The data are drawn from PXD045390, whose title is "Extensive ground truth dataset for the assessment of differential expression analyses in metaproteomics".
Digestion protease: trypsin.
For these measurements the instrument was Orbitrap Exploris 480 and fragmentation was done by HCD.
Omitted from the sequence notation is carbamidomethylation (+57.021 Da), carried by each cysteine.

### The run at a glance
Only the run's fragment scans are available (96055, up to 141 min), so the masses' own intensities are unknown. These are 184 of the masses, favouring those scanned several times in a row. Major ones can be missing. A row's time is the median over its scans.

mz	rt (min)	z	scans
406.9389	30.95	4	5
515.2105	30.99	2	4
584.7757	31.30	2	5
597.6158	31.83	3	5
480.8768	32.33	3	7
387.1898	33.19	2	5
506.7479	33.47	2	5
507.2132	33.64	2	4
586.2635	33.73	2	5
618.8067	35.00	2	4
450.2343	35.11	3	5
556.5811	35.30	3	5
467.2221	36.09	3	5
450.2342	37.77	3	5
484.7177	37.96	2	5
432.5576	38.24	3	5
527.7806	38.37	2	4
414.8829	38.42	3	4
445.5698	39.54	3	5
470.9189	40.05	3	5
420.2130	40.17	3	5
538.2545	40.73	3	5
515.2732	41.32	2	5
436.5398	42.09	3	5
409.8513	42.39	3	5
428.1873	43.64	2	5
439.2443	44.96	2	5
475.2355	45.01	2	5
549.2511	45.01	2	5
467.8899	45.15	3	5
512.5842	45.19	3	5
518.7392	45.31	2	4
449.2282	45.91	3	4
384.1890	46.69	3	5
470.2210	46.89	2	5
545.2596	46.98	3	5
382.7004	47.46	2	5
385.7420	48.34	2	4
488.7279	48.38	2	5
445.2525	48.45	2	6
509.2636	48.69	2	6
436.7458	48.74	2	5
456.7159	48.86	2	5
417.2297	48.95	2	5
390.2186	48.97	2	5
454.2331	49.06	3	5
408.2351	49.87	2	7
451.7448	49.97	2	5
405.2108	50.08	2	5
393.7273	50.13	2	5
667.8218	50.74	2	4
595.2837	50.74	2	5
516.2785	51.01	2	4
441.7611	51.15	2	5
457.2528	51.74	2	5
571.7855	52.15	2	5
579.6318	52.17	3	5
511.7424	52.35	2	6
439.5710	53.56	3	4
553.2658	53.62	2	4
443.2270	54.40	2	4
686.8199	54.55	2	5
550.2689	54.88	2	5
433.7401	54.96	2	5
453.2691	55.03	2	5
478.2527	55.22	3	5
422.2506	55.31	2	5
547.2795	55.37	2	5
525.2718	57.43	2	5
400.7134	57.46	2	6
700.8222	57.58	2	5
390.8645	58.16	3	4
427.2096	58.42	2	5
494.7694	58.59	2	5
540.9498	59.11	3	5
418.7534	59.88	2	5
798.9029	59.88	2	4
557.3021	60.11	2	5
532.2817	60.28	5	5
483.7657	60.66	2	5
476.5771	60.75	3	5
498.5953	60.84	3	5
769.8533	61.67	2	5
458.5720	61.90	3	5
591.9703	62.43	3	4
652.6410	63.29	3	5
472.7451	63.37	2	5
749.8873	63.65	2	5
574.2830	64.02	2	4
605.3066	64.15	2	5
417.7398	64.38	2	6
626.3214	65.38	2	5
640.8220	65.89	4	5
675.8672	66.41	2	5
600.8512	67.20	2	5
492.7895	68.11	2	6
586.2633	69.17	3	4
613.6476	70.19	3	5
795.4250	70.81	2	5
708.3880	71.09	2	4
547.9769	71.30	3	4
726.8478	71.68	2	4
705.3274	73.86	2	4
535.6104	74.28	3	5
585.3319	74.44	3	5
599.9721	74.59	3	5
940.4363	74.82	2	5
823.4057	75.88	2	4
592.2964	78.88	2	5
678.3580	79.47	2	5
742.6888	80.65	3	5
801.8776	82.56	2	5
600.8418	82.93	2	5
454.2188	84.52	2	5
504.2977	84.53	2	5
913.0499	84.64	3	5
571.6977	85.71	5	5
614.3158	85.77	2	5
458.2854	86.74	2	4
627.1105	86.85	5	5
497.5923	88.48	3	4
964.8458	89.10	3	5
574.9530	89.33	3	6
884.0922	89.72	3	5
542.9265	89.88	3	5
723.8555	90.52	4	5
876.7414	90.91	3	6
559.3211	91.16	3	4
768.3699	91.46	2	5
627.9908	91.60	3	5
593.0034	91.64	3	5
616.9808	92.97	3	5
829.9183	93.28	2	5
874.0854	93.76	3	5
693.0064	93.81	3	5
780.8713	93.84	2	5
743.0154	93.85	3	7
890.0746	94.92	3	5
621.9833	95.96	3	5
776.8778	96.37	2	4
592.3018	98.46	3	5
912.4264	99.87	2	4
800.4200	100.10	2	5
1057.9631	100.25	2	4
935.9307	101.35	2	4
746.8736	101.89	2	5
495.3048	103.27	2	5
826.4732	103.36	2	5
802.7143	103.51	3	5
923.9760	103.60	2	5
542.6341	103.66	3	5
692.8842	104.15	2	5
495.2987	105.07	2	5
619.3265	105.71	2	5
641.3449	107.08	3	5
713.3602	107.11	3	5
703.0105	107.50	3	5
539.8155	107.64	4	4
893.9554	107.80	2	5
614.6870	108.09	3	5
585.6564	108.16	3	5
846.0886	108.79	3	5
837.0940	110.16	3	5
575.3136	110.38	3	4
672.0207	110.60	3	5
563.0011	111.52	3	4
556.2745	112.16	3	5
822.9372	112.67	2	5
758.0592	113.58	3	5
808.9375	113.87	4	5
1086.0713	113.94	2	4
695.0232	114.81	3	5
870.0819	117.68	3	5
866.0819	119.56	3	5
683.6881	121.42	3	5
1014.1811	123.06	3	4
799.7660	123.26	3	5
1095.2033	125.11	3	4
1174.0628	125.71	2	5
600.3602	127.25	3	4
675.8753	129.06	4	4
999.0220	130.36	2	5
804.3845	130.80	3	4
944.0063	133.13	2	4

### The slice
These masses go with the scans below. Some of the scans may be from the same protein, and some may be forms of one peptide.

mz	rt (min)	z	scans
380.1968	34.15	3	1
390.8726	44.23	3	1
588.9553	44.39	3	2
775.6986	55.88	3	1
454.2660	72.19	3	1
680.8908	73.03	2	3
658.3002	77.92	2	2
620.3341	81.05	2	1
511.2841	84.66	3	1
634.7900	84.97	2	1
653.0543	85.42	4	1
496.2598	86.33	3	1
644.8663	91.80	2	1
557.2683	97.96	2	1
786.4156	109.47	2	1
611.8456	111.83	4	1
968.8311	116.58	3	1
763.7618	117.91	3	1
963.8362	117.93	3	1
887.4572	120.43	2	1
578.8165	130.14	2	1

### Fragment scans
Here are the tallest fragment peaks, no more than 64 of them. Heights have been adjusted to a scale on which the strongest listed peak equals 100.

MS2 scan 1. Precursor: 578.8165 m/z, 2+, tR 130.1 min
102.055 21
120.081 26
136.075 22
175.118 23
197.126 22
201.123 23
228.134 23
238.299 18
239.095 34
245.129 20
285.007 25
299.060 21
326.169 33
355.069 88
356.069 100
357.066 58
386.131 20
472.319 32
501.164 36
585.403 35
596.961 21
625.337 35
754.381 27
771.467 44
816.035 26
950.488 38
Leading candidate: none found

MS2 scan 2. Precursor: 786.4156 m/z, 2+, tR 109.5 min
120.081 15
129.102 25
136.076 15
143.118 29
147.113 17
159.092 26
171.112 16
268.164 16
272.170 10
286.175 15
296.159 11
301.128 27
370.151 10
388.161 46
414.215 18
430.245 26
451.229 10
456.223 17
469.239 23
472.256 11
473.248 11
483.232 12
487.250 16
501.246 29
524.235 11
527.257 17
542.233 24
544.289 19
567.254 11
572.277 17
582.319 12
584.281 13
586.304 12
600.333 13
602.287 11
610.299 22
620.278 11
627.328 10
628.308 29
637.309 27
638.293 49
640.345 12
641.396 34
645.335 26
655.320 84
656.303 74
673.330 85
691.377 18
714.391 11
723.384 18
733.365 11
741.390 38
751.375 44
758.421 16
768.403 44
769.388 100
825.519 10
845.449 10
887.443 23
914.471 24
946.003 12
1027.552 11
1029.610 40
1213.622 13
Leading candidate: IIDMALHEGRYPR with an M+1 precursor (0.45)
Source protein: YafY family transcriptional regulator (ELH90_27530, A0A7M3E2L9, Rhizobium leguminosarum), if the peptide is right
Ions assigned:
272.17: y2 +PR
914.47: y7
1027.55: y8 +L
473.25: b4
544.29: b5 +A
136.08: Imm-Y

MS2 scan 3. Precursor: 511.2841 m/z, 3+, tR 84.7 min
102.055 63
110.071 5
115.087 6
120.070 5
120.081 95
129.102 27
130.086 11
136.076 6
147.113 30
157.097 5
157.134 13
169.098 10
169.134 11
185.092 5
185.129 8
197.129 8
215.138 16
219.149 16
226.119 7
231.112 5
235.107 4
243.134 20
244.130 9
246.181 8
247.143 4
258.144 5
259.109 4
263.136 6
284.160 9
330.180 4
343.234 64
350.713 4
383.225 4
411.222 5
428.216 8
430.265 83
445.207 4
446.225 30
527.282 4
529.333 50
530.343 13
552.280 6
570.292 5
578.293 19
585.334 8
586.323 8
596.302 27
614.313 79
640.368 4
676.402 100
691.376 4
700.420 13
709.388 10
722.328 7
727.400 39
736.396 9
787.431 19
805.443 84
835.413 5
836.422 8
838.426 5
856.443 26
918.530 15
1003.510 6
Leading candidate: DKTTPALEFVSPVK (0.99)
Source protein: Substrate-binding component of ABC transporter (pRL100259, Q1M7P4, Rhizobium johnstonii)
Ions assigned:
147.11: y1 +K
246.18: y2 +V
343.23: y3 +P
430.27: y4 +S
529.33: y5 +V
676.40: y6 +F
805.44: y7 +E
918.53: y8 +L
244.13: b2 +DK
446.23: b4 +TT
614.31: b6 +PA
727.40: b7 +L
856.44: b8 +E
1003.51: b9 +F
129.10: y1-H2O
130.09: y1-NH3
787.43: y7-H2O
585.33: y11-H2O^2
226.12: b2-H2O
428.22: b4-H2O
263.14: b5-H2O^2
596.30: b6-H2O
709.39: b7-H2O
838.43: b8-H2O
586.32: a6
157.10: internal SP-CO
157.13: internal AL-CO
169.10: internal PA
169.13: internal PV-CO
185.09: internal SP
185.13: internal AL
197.13: internal PV
215.14: internal LE-CO
219.15: internal FV-CO
243.13: internal LE
247.14: internal FV
284.16: internal VSP
411.22: internal PALE
102.06: Imm-E
120.08: Imm-F

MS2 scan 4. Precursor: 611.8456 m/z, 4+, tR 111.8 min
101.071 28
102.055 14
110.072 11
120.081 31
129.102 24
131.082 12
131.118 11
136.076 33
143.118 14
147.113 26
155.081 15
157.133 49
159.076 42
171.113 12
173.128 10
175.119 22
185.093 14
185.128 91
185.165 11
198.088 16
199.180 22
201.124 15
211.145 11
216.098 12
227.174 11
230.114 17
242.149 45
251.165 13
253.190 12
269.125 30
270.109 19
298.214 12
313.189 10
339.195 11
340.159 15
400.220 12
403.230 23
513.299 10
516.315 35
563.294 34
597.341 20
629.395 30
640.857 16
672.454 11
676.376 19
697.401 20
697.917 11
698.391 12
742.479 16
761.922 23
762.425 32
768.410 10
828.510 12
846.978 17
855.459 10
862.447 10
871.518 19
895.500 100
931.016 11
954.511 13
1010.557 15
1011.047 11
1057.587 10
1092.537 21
Leading candidate: LAIQSAAPGLELSHLDVLDAVRR (0.99)
Source protein: MarR family transcriptional regulator (RL4611, Q1MAE4, Rhizobium johnstonii)
Ions assigned:
175.12: y1 +R
251.17: y4^2 +AVR
828.51: y7 +VLD
597.34: y10^2 +HLD
640.86: y11^2 +S
697.40: y12^2 +L
761.92: y13^2 +E
846.98: y15^2 +GL
895.50: y16^2 +P
931.02: y17^2 +A
185.13: b2 +LA
298.21: b3 +I
513.30: b5 +QS
1057.59: b21^2
157.13: a2
230.11: internal SAA
313.19: internal AIQ
400.22: internal AIQS
101.07: Imm-Q
102.06: Imm-E
110.07: Imm-H
762.43: y13^2+i

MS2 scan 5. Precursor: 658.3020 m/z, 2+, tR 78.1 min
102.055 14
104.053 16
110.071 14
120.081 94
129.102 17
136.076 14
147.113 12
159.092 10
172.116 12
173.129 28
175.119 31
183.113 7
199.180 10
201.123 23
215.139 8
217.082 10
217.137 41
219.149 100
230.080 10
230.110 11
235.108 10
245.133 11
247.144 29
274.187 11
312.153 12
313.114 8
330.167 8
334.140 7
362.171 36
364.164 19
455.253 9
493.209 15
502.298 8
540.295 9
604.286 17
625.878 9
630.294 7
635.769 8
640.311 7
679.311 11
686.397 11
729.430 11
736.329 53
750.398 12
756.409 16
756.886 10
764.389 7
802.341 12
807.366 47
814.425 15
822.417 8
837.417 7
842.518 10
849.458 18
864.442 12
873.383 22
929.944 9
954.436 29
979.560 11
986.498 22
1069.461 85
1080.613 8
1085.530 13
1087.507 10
Leading candidate: FVDFAGSVEGCK (0.99)
Source protein: Substrate-binding component of ABC transporter (pRL100259, Q1M7P4, Rhizobium johnstonii)
Ions assigned:
147.11: y1 +K
364.16: y3 +GC
493.21: y4 +E
679.31: y6 +SV
736.33: y7 +G
807.37: y8 +A
954.44: y9 +F
1069.46: y10 +D
247.14: b2 +FV
362.17: b3 +D
129.10: y1-H2O
219.15: a2
334.14: internal DFA
102.06: Imm-E
120.08: Imm-F

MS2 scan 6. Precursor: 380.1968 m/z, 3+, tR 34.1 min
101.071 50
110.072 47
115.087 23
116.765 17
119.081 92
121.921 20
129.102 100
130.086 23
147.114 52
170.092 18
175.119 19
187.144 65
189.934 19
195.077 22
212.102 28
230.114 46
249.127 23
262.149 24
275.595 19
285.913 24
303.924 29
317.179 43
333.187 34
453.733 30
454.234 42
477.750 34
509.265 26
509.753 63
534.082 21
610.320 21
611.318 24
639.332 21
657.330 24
Leading candidate: no peptide assigned

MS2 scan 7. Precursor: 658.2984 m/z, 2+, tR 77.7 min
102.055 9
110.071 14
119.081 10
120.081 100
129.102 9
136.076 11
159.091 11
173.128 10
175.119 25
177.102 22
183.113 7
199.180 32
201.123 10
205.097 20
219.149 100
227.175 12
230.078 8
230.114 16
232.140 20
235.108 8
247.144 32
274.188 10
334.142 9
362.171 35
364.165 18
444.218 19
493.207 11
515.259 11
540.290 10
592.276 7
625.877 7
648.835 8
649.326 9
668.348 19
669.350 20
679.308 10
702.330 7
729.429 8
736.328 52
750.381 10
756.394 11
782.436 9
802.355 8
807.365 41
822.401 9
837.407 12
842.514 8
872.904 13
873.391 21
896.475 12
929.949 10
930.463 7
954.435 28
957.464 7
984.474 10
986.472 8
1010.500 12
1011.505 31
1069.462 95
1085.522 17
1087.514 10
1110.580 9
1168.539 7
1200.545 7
The same precursor as scan 5 and at about the same time. Recurring here: scan 5's b3, y3, y4, y6, y7, y8, y9 and y10.
Leading candidate: FVDFAGSVEGCK (0.90)
Source protein: Substrate-binding component of ABC transporter (pRL100259, Q1M7P4, Rhizobium johnstonii)
Ions assigned:
364.17: y3 +GCK
493.21: y4 +E
592.28: y5 +V
679.31: y6 +S
736.33: y7 +G
807.37: y8 +A
954.44: y9 +F
1069.46: y10 +D
1168.54: y11 +V
247.14: b2 +FV
362.17: b3 +D
129.10: y1-H2O
219.15: a2
334.14: internal DFA
102.06: Imm-E
120.08: Imm-F

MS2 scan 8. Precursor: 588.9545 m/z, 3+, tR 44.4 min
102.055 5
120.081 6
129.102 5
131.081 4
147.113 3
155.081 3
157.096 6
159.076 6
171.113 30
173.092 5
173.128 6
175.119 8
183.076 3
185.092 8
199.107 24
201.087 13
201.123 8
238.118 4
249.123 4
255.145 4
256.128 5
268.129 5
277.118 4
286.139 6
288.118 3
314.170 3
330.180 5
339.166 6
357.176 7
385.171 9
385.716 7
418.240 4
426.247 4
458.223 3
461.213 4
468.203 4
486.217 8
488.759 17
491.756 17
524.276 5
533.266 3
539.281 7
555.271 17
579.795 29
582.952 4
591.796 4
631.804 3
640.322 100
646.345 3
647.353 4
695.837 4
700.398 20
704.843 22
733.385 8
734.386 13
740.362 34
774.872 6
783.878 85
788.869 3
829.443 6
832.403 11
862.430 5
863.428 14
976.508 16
Leading candidate: TPSAEPAEPDRENVPR (0.99)
Source protein: MarR family transcriptional regulator (RL4611, Q1MAE4, Rhizobium johnstonii)
Ions assigned:
175.12: y1 +R
385.72: y6^2
491.76: y8^2 +PD
591.80: y10^2 +AE
640.32: y11^2 +P
704.84: y12^2 +E
740.36: y13^2 +A
783.88: y14^2 +S
832.40: y15^2 +P
555.27: y15^3
199.11: b2 +TP
286.14: b3 +S
357.18: b4 +A
486.22: b5 +E
255.15: y2-NH3
631.80: y11-NH3^2
695.84: y12-H2O^2
774.87: y14-H2O^2
268.13: b3-H2O
339.17: b4-H2O
468.20: b5-H2O
171.11: a2
458.22: a5
582.95: parent-H2O^3
131.08: internal SA-CO
157.10: internal PS-CO
159.08: internal SA
185.09: internal PS
238.12: internal PSA-H2O
256.13: internal PSA
288.12: internal SAE
385.17: internal PSAE
102.06: Imm-E
Looks chimeric with: EALESLDKDR (2+, m/z 588.30): b2 201.09, b3 314.17, y3 418.24, y4 533.27, y6 733.39, y7 862.43

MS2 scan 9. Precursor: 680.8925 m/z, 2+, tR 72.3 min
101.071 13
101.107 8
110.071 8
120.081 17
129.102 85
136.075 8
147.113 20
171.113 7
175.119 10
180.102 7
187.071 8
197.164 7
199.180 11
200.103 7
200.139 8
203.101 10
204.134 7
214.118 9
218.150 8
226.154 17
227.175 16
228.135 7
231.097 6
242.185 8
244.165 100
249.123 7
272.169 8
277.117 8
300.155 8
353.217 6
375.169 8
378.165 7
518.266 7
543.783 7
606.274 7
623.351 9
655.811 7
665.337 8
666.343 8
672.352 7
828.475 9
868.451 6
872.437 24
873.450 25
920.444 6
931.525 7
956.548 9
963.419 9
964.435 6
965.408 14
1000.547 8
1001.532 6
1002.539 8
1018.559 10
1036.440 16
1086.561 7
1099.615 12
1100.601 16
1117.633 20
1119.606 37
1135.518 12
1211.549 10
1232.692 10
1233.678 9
Leading candidate: KIYQDLGLSVPK (0.99)
Source protein: Substrate-binding component of ABC transporter (pRL100259, Q1M7P4, Rhizobium johnstonii)
Ions assigned:
147.11: y1 +K
244.17: y2 +P
828.48: y8
956.55: y9 +Q
1119.61: y10 +Y
1232.69: y11 +I
242.19: b2 +KI
931.53: b8
1018.56: b9 +S
1117.63: b10 +V
129.10: y1-H2O
226.15: y2-H2O
1000.55: b9-H2O
1001.53: b9-NH3
1099.62: b10-H2O
1100.60: b10-NH3
101.11: a1
101.07: Imm-Q
136.08: Imm-Y
1002.54: b9-NH3+i

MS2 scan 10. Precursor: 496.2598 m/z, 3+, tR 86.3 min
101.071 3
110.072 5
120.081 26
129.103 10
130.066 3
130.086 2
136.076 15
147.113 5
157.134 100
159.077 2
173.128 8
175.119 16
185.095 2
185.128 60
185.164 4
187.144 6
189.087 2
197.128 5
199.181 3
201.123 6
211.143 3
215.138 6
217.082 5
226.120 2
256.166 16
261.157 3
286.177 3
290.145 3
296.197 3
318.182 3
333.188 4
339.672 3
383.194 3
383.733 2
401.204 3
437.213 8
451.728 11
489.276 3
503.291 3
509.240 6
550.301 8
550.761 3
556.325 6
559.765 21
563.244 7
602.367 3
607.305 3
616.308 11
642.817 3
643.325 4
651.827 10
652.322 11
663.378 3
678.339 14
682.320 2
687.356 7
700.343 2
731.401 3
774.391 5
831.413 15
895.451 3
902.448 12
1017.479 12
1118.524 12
Leading candidate: ALALTDAGSHLFDR (0.99)
Source protein: HTH-type transcriptional regulator TtuA (RL2516, Q1MGB9, Rhizobium johnstonii)
Ions assigned:
175.12: y1 +R
290.15: y2 +D
437.21: y3 +F
550.30: y4 +L
687.36: y5 +H
774.39: y6 +S
831.41: y7 +G
902.45: y8 +A
451.73: y8^2
1017.48: y9 +D
509.24: y9^2
1118.52: y10 +T
559.77: y10^2
616.31: y11^2 +L
651.83: y12^2 +A
185.13: b2 +AL
256.17: b3 +A
550.76: y10-H2O^2
607.31: y11-H2O^2
642.82: y12-H2O^2
157.13: a2
187.14: internal LT-CO
189.09: internal TD-CO
197.13: internal LT-H2O
215.14: internal LT
217.08: internal TD
286.18: internal ALT
401.20: internal ALTD
110.07: Imm-H
120.08: Imm-F
643.33: y12-H2O^2+i
652.32: y12^2+i

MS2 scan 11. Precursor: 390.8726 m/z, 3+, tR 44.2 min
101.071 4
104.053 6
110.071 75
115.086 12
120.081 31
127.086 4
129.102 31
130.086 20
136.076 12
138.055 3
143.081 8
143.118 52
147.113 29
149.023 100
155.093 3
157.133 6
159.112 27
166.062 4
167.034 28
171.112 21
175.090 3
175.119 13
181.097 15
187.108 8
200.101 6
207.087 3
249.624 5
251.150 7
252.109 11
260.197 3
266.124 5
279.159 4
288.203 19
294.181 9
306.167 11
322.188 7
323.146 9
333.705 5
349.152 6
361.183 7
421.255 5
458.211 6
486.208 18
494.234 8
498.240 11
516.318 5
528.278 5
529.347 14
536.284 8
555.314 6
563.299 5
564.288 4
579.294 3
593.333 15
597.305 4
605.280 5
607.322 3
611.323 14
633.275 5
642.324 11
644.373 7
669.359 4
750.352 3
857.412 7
Leading candidate: not identified

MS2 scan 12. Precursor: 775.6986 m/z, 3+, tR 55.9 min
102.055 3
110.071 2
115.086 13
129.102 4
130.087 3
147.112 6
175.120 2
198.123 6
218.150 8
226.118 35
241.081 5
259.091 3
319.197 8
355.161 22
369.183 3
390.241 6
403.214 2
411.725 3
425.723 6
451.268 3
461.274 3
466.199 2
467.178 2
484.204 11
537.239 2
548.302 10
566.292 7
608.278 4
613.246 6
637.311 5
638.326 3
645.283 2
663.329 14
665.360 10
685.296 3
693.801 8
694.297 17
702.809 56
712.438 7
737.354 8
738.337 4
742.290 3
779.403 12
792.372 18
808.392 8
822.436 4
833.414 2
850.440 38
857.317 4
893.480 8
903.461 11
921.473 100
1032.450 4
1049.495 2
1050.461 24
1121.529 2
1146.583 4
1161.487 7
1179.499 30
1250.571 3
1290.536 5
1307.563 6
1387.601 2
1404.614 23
Leading candidate: ITVHDVNAAPQEEEEDSAATAK (0.99)
Source protein: Uncharacterized protein (RL2185, Q1MH89, Rhizobium johnstonii)
Ions assigned:
147.11: y1 +K
218.15: y2 +A
319.20: y3 +T
461.27: y5 +AA
548.30: y6 +S
663.33: y7 +D
792.37: y8 +E
1050.46: y10 +EE
1179.50: y11 +E
1307.56: y12 +Q
1404.61: y13 +P
702.81: y13^2
451.27: b4
566.29: b5 +D
665.36: b6 +V
779.40: b7 +N
850.44: b8 +A
425.72: b8^2
921.47: b9 +A
1146.58: b11 +PQ
129.10: y1-H2O
130.09: y1-NH3
1032.45: y10-H2O
1161.49: y11-H2O
1290.54: y12-NH3
645.28: y12-H2O^2
693.80: y13-H2O^2
694.30: y13-NH3^2
833.41: b8-NH3
903.46: b9-H2O
893.48: a9
198.12: internal PQ-CO
226.12: internal PQ
241.08: internal EE-H2O
259.09: internal EE
355.16: internal PQE
484.20: internal PQEE
613.25: internal PQEEE
742.29: internal PQEEEE
102.06: Imm-E
110.07: Imm-H

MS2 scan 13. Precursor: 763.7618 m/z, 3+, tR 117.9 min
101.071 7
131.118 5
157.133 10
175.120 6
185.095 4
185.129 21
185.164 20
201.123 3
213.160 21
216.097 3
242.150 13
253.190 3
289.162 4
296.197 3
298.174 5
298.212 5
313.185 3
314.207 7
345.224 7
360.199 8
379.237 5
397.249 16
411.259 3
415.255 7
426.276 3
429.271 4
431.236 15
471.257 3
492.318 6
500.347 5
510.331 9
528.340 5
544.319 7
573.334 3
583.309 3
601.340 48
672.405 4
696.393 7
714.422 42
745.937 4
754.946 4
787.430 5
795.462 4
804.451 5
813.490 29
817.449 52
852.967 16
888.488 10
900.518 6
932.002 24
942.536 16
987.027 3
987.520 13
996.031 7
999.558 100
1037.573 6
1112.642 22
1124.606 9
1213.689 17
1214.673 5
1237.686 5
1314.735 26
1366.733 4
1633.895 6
Leading candidate: LAIQSAAPGLELSHLDVLDAVR with an M+1 precursor (0.99)
Source protein: MarR family transcriptional regulator (RL4611, Q1MAE4, Rhizobium johnstonii)
Ions assigned:
175.12: y1 +R
345.22: y3 +AV
573.33: y5 +LD
672.41: y6 +V
787.43: y7 +D
900.52: y8 +L
1037.57: y9 +H
1124.61: y10 +S
1237.69: y11 +L
1366.73: y12 +E
1633.90: y15 +PGL
817.45: y15^2
852.97: y16^2 +A
888.49: y17^2 +A
932.00: y18^2 +S
996.03: y19^2 +Q
185.13: b2 +LA
298.21: b3 +I
426.28: b4 +Q
987.03: y19-H2O^2
987.52: y19-NH3^2
157.13: a2
313.19: internal AIQ
101.07: Imm-Q

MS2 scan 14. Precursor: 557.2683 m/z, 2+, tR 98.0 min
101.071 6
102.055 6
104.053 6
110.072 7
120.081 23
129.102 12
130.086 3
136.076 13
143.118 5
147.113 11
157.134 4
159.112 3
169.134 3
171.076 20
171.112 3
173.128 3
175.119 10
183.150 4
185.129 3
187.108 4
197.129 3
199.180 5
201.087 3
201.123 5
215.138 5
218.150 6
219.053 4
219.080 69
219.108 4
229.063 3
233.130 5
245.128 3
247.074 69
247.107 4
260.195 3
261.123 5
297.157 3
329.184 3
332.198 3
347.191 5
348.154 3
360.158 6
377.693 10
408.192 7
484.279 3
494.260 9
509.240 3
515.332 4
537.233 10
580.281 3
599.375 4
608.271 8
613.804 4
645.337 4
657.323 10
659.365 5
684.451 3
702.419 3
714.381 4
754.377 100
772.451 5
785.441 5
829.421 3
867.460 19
Leading candidate: DMLPYFEAK (0.99)
Source protein: Substrate-binding component of ABC transporter (pRL100259, Q1M7P4, Rhizobium johnstonii)
Ions assigned:
147.11: y1 +K
218.15: y2 +A
347.19: y3 +E
494.26: y4 +F
657.32: y5 +Y
754.38: y6 +P
377.69: y6^2
867.46: y7 +L
247.07: b2 +DM
360.16: b3 +L
129.10: y1-H2O
130.09: y1-NH3
201.12: y2-NH3
329.18: y3-H2O
229.06: b2-H2O
219.08: a2
201.09: internal EA
233.13: internal PY-CO
261.12: internal PY
348.15: internal FEA
408.19: internal PYF
537.23: internal PYFE
608.27: internal PYFEA
102.06: Imm-E
104.05: Imm-M
120.08: Imm-F
136.08: Imm-Y

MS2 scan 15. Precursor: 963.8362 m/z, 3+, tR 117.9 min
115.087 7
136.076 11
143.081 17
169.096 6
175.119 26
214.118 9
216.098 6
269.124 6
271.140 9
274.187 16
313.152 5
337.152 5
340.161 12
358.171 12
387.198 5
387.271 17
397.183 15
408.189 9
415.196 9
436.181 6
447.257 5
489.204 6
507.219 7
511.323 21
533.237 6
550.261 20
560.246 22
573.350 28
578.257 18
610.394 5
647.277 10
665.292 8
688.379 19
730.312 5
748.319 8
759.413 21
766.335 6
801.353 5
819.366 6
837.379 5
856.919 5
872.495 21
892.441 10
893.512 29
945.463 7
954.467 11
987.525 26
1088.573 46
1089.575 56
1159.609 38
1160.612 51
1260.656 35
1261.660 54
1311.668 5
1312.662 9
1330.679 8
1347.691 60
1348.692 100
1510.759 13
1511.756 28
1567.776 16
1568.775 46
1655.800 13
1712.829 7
Leading candidate: IMVETNTVQGPPLIDGCGLPADVPPAVK with an M+1 precursor (0.55); or LVASLRNDGRTPNAYIADTTTANAQVR with an M+1 precursor (0.10)
Source protein: Substrate-binding component of ABC transporter (pRL100259, Q1M7P4, Rhizobium johnstonii), if the peptide is right
Ions assigned (top candidate):
511.32: y5
610.39: y6 +V
893.51: y9 +PAD
447.26: y9^2

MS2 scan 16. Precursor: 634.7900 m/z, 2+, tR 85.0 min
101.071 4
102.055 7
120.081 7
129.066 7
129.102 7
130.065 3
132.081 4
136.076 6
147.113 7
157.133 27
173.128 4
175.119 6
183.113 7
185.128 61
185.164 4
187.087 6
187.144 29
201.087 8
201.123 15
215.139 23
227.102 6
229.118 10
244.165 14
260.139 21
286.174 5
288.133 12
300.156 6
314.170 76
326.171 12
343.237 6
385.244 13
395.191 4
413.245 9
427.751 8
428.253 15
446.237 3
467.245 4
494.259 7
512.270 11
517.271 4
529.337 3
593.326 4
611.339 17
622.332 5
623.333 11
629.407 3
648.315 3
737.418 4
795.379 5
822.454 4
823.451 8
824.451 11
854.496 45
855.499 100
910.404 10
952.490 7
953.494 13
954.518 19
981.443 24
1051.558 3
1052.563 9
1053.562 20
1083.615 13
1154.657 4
Leading candidate: TWADFMANNAK (0.90)
Source protein: Substrate-binding component of ABC transporter (pRL100259, Q1M7P4, Rhizobium johnstonii)
Ions assigned:
147.11: y1 +K
446.24: y4 +NNA
517.27: y5 +A
648.32: y6 +M
795.38: y7 +F
910.40: y8 +D
981.44: y9 +A
288.13: b2 +TW
129.10: y1-H2O
201.12: y2-NH3
260.14: a2
120.08: Imm-F

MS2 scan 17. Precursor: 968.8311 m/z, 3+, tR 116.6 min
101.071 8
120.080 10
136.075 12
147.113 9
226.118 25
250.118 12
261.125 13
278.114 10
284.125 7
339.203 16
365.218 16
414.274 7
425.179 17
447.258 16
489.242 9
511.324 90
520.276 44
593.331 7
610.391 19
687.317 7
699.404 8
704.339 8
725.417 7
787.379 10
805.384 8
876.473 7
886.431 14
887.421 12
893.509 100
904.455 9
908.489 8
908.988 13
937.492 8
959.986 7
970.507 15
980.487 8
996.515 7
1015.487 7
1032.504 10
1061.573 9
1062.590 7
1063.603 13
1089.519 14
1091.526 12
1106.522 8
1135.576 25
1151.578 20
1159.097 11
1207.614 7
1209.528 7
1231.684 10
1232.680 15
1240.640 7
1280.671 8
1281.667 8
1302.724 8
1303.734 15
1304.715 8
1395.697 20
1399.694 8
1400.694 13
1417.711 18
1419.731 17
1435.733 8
Leading candidate: IM(ox)VETNTVQGPPLIDGCGLPADVPPAVK (0.99)
Source protein: Substrate-binding component of ABC transporter (pRL100259, Q1M7P4, Rhizobium johnstonii)
Ions assigned:
147.11: y1 +K
414.27: y4 +PAV
511.32: y5 +P
610.39: y6 +V
725.42: y7 +D
893.51: y9 +PA
447.26: y9^2
1063.60: y11 +GL
1280.67: y13 +GC
1395.70: y14 +D
908.49: y18^2
261.13: b2 +IM(ox)
489.24: b4 +VE
704.34: b6 +TN
805.38: b7 +T
904.46: b8 +V
1032.50: b9 +Q
1089.52: b10 +G
876.47: y9-NH3
787.38: b7-H2O
886.43: b8-H2O
887.42: b8-NH3
1015.49: b9-NH3
284.13: internal PAD
339.20: internal GLPA
365.22: internal GPPL
593.33: internal PPLIDG
101.07: Imm-Q
908.99: y18^2+i
1281.67: y13+i

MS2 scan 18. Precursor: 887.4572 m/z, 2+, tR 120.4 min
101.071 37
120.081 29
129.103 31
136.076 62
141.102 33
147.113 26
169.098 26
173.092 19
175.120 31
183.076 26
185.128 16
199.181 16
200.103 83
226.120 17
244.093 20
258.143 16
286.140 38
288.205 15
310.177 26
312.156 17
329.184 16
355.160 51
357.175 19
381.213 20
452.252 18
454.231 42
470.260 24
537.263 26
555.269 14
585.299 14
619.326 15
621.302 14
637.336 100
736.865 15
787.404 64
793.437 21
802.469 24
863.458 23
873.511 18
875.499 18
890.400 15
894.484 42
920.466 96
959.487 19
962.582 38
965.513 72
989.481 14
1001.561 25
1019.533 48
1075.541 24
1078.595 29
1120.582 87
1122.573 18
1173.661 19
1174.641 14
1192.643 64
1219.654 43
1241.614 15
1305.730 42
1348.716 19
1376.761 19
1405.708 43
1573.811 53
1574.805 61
Leading candidate: AQPAGEVTVGMIAEMLR with an M+1 precursor (0.99)
Source protein: MarR family transcriptional regulator (RL4611, Q1MAE4, Rhizobium johnstonii)
Ions assigned:
175.12: y1 +R
288.21: y2 +L
619.33: y5 +AEM
863.46: y7 +MI
920.47: y8 +G
1019.53: y9 +V
1120.58: y10 +T
1219.65: y11 +V
1348.72: y12 +E
1405.71: y13 +G
1573.81: y15 +PA
787.40: y15^2
200.10: b2 +AQ
183.08: b2-NH3
226.12: internal PAG
258.14: internal TVG
286.14: internal GEV
355.16: internal PAGE
357.18: internal AGEV
454.23: internal PAGEV
101.07: Imm-Q
1574.81: y15+i

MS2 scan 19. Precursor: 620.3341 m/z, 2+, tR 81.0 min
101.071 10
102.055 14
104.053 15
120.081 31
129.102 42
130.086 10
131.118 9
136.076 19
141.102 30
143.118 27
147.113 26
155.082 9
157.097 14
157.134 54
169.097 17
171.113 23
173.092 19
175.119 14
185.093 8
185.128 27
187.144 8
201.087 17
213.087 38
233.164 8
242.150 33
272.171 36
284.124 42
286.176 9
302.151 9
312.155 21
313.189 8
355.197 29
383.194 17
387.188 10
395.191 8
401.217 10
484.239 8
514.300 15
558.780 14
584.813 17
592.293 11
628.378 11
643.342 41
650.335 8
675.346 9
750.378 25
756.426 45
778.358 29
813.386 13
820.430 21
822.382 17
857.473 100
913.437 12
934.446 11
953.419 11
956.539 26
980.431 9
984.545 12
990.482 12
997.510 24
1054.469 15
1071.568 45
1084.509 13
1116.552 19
Leading candidate: APDVTIEIEPR (0.99)
Source protein: Substrate-binding component of ABC transporter (pRL100259, Q1M7P4, Rhizobium johnstonii)
Ions assigned:
175.12: y1 +R
272.17: y2 +P
401.22: y3 +E
514.30: y4 +I
643.34: y5 +E
756.43: y6 +I
857.47: y7 +T
956.54: y8 +V
1071.57: y9 +D
584.81: y10^2 +P
169.10: b2 +AP
284.12: b3 +D
383.19: b4 +V
484.24: b5 +T
141.10: a2
355.20: a4
312.16: internal PDV
102.06: Imm-E
Looks chimeric with: ALTMM(ox)QDWVK (2+, m/z 619.80): y1 147.11, b2 185.13, b3 286.18, y5 675.35, y6 822.38, y7 953.42, y8 1054.47

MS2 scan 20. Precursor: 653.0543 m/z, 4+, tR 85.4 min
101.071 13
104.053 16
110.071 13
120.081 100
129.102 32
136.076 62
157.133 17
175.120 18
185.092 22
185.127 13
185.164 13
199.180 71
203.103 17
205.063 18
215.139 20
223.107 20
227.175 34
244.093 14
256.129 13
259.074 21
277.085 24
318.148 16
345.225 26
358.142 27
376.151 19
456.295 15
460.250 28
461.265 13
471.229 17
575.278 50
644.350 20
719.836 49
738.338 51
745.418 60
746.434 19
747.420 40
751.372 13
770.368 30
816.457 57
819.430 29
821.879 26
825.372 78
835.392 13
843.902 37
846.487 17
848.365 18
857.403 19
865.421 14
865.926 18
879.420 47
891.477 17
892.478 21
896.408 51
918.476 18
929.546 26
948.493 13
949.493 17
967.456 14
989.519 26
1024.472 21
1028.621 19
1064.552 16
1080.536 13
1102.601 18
Leading candidate: LKDVHDAGLMNEDFGAASYDDGLR (0.99)
Source protein: Substrate-binding component of ABC transporter (pRL100259, Q1M7P4, Rhizobium johnstonii)
Ions assigned:
175.12: y1 +R
345.23: y3 +GL
460.25: y4 +D
575.28: y5 +D
738.34: y6 +Y
825.37: y7 +S
896.41: y8 +A
967.46: y9 +A
1024.47: y10 +G
949.49: b9
1080.54: b10 +M
719.84: b13^2 +NED
821.88: b15^2 +FG
857.40: b16^2 +A
244.09: internal DAG
104.05: Imm-M
110.07: Imm-H
120.08: Imm-F
136.08: Imm-Y

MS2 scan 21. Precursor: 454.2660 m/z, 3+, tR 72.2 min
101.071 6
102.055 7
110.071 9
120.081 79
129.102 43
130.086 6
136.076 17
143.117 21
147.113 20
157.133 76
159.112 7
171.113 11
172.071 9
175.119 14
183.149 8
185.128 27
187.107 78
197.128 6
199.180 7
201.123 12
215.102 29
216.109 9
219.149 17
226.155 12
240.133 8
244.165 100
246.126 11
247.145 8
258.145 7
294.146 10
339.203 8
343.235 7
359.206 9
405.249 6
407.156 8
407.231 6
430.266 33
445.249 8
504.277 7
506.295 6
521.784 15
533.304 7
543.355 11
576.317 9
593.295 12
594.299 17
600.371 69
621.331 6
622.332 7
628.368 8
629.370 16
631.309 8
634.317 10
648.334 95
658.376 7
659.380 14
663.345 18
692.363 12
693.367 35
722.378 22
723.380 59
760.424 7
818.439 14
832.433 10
Leading candidate: KIYQDLGLSVPK (0.99)
Source protein: Substrate-binding component of ABC transporter (pRL100259, Q1M7P4, Rhizobium johnstonii)
Ions assigned:
147.11: y1 +K
244.17: y2 +P
343.24: y3 +V
430.27: y4 +S
543.36: y5 +L
600.37: y6 +G
405.25: b3 +KIY
533.30: b4 +Q
648.33: b5 +D
818.44: b7 +LG
129.10: y1-H2O
130.09: y1-NH3
226.16: y2-H2O
631.31: b5-NH3
240.13: internal GLS-H2O
258.15: internal GLS
407.16: internal YQD
101.07: Imm-Q
136.08: Imm-Y

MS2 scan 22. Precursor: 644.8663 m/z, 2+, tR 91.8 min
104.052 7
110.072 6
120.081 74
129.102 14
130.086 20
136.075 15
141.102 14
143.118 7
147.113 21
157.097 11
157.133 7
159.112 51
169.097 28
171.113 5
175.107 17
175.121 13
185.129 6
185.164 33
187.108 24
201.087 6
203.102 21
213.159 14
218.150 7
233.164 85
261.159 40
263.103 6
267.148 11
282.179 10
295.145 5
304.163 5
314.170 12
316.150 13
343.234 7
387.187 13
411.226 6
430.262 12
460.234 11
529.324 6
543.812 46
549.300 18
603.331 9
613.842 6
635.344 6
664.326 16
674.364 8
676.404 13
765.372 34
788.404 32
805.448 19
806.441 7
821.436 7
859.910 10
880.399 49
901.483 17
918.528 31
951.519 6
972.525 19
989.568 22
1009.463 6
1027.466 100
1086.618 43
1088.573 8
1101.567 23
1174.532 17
Relative to scan 3, this peptide measures about 243.11 Da lighter. The peaks in common include scan 3's y1, y3, y4, y6, y7 and y8.
Leading candidate: TTPALEFVSPVK (0.90)
Source protein: Substrate-binding component of ABC transporter (pRL100259, Q1M7P4, Rhizobium johnstonii)
Ions assigned:
147.11: y1 +K
343.23: y3 +PV
430.26: y4 +S
676.40: y6 +FV
805.45: y7 +E
918.53: y8 +L
989.57: y9 +A
1086.62: y10 +P
543.81: y10^2
203.10: b2 +TT
129.10: y1-H2O
130.09: y1-NH3
175.11: a2
282.18: internal PAL
314.17: internal ALE
411.23: internal PALE
120.08: Imm-F
Looks chimeric with: SVEAINAWIER (2+, m/z 644.34): b2 187.11, y2 304.16, b3 316.15, b4 387.19, y5 674.36, y6 788.40, y7 901.48, y8 972.53, y9 1101.57

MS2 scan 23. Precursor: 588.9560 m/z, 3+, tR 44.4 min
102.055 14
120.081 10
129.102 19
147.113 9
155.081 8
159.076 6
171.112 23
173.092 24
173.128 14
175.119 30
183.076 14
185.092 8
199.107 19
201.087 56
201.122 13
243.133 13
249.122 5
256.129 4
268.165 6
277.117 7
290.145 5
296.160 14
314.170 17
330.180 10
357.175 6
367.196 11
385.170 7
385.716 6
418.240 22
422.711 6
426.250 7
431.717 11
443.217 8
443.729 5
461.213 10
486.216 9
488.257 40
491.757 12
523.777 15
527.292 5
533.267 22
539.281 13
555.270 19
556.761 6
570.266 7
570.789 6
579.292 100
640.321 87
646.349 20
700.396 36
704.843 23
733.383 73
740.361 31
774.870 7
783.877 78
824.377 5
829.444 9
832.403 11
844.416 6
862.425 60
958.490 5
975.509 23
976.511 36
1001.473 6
Same precursor as scan 8 and at about the same time. Recurring here: that scan's y6^2, y8^2, y11^2, y12^2, y13^2, y14^2, y15^2 and y15^3.
Leading candidate: TPSAEPAEPDRENVPR (0.99)
Source protein: MarR family transcriptional regulator (RL4611, Q1MAE4, Rhizobium johnstonii)
Ions assigned:
175.12: y1 +R
385.72: y6^2
491.76: y8^2 +PD
640.32: y11^2 +PAE
704.84: y12^2 +E
740.36: y13^2 +A
783.88: y14^2 +S
832.40: y15^2 +P
555.27: y15^3
199.11: b2 +TP
357.18: b4 +SA
486.22: b5 +E
774.87: y14-H2O^2
171.11: a2
256.13: internal PSA
385.17: internal PSAE
102.06: Imm-E
Looks chimeric with: EALESLDKDR (2+, m/z 588.30): b2 201.09, y2 290.15, b3 314.17, y3 418.24, y4 533.27, y5 646.35, y6 733.38, y7 862.43, y8 975.51, b9 1001.47

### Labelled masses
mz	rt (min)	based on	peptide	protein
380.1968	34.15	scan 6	not assigned	-
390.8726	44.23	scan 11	not assigned	-
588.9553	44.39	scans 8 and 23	TPSAEPAEPDRENVPR	MarR family transcriptional regulator (Q1MAE4)
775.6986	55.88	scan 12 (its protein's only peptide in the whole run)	ITVHDVNAAPQEEEEDSAATAK	Uncharacterized protein (Q1MH89) (rests on one peptide)
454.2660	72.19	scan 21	KIYQDLGLSVPK	Substrate-binding component of ABC transporter (Q1M7P4)
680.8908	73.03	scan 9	KIYQDLGLSVPK	Substrate-binding component of ABC transporter (Q1M7P4)
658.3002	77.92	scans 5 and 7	FVDFAGSVEGCK	Substrate-binding component of ABC transporter (Q1M7P4)
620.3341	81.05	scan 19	APDVTIEIEPR	Substrate-binding component of ABC transporter (Q1M7P4)
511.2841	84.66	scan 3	DKTTPALEFVSPVK	Substrate-binding component of ABC transporter (Q1M7P4)
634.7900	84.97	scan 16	TWADFMANNAK	Substrate-binding component of ABC transporter (Q1M7P4)
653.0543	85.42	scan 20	LKDVHDAGLMNEDFGAASYDDGLR	Substrate-binding component of ABC transporter (Q1M7P4)
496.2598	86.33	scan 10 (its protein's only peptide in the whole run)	ALALTDAGSHLFDR	HTH-type transcriptional regulator TtuA (Q1MGB9) (rests on one peptide)
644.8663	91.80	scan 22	TTPALEFVSPVK	Substrate-binding component of ABC transporter (Q1M7P4)
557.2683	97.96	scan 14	DMLPYFEAK	Substrate-binding component of ABC transporter (Q1M7P4)
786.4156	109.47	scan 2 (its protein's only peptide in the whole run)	IIDMALHEGRYPR with an M+1 precursor (only a guess)	YafY family transcriptional regulator (A0A7M3E2L9), if the peptide is right (rests on one peptide)
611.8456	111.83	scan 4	LAIQSAAPGLELSHLDVLDAVRR	MarR family transcriptional regulator (Q1MAE4)
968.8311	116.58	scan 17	IM(ox)VETNTVQGPPLIDGCGLPADVPPAVK	Substrate-binding component of ABC transporter (Q1M7P4)
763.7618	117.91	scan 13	LAIQSAAPGLELSHLDVLDAVR with an M+1 precursor	MarR family transcriptional regulator (Q1MAE4)
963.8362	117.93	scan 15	IMVETNTVQGPPLIDGCGLPADVPPAVK with an M+1 precursor (uncertain)	Substrate-binding component of ABC transporter (Q1M7P4), if the peptide is right
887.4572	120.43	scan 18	AQPAGEVTVGMIAEMLR with an M+1 precursor	MarR family transcriptional regulator (Q1MAE4)
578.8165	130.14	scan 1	not assigned	-

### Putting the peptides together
- Scans 3, 5, 7, 9, 14, 16, 17, 19, 20, 21 and 22: 9 peptides of Substrate-binding component of ABC transporter (pRL100259, Q1M7P4, Rhizobium johnstonii). These scans cover residues 55-65, 149-171, 232-255 and 324-386 of its 427 residues. Scan 15 may belong here too.
- Scans 4, 8, 13, 18 and 23: 4 peptides of MarR family transcriptional regulator (RL4611, Q1MAE4, Rhizobium johnstonii). These scans cover residues 9-24 and 44-83 of its 176 residues.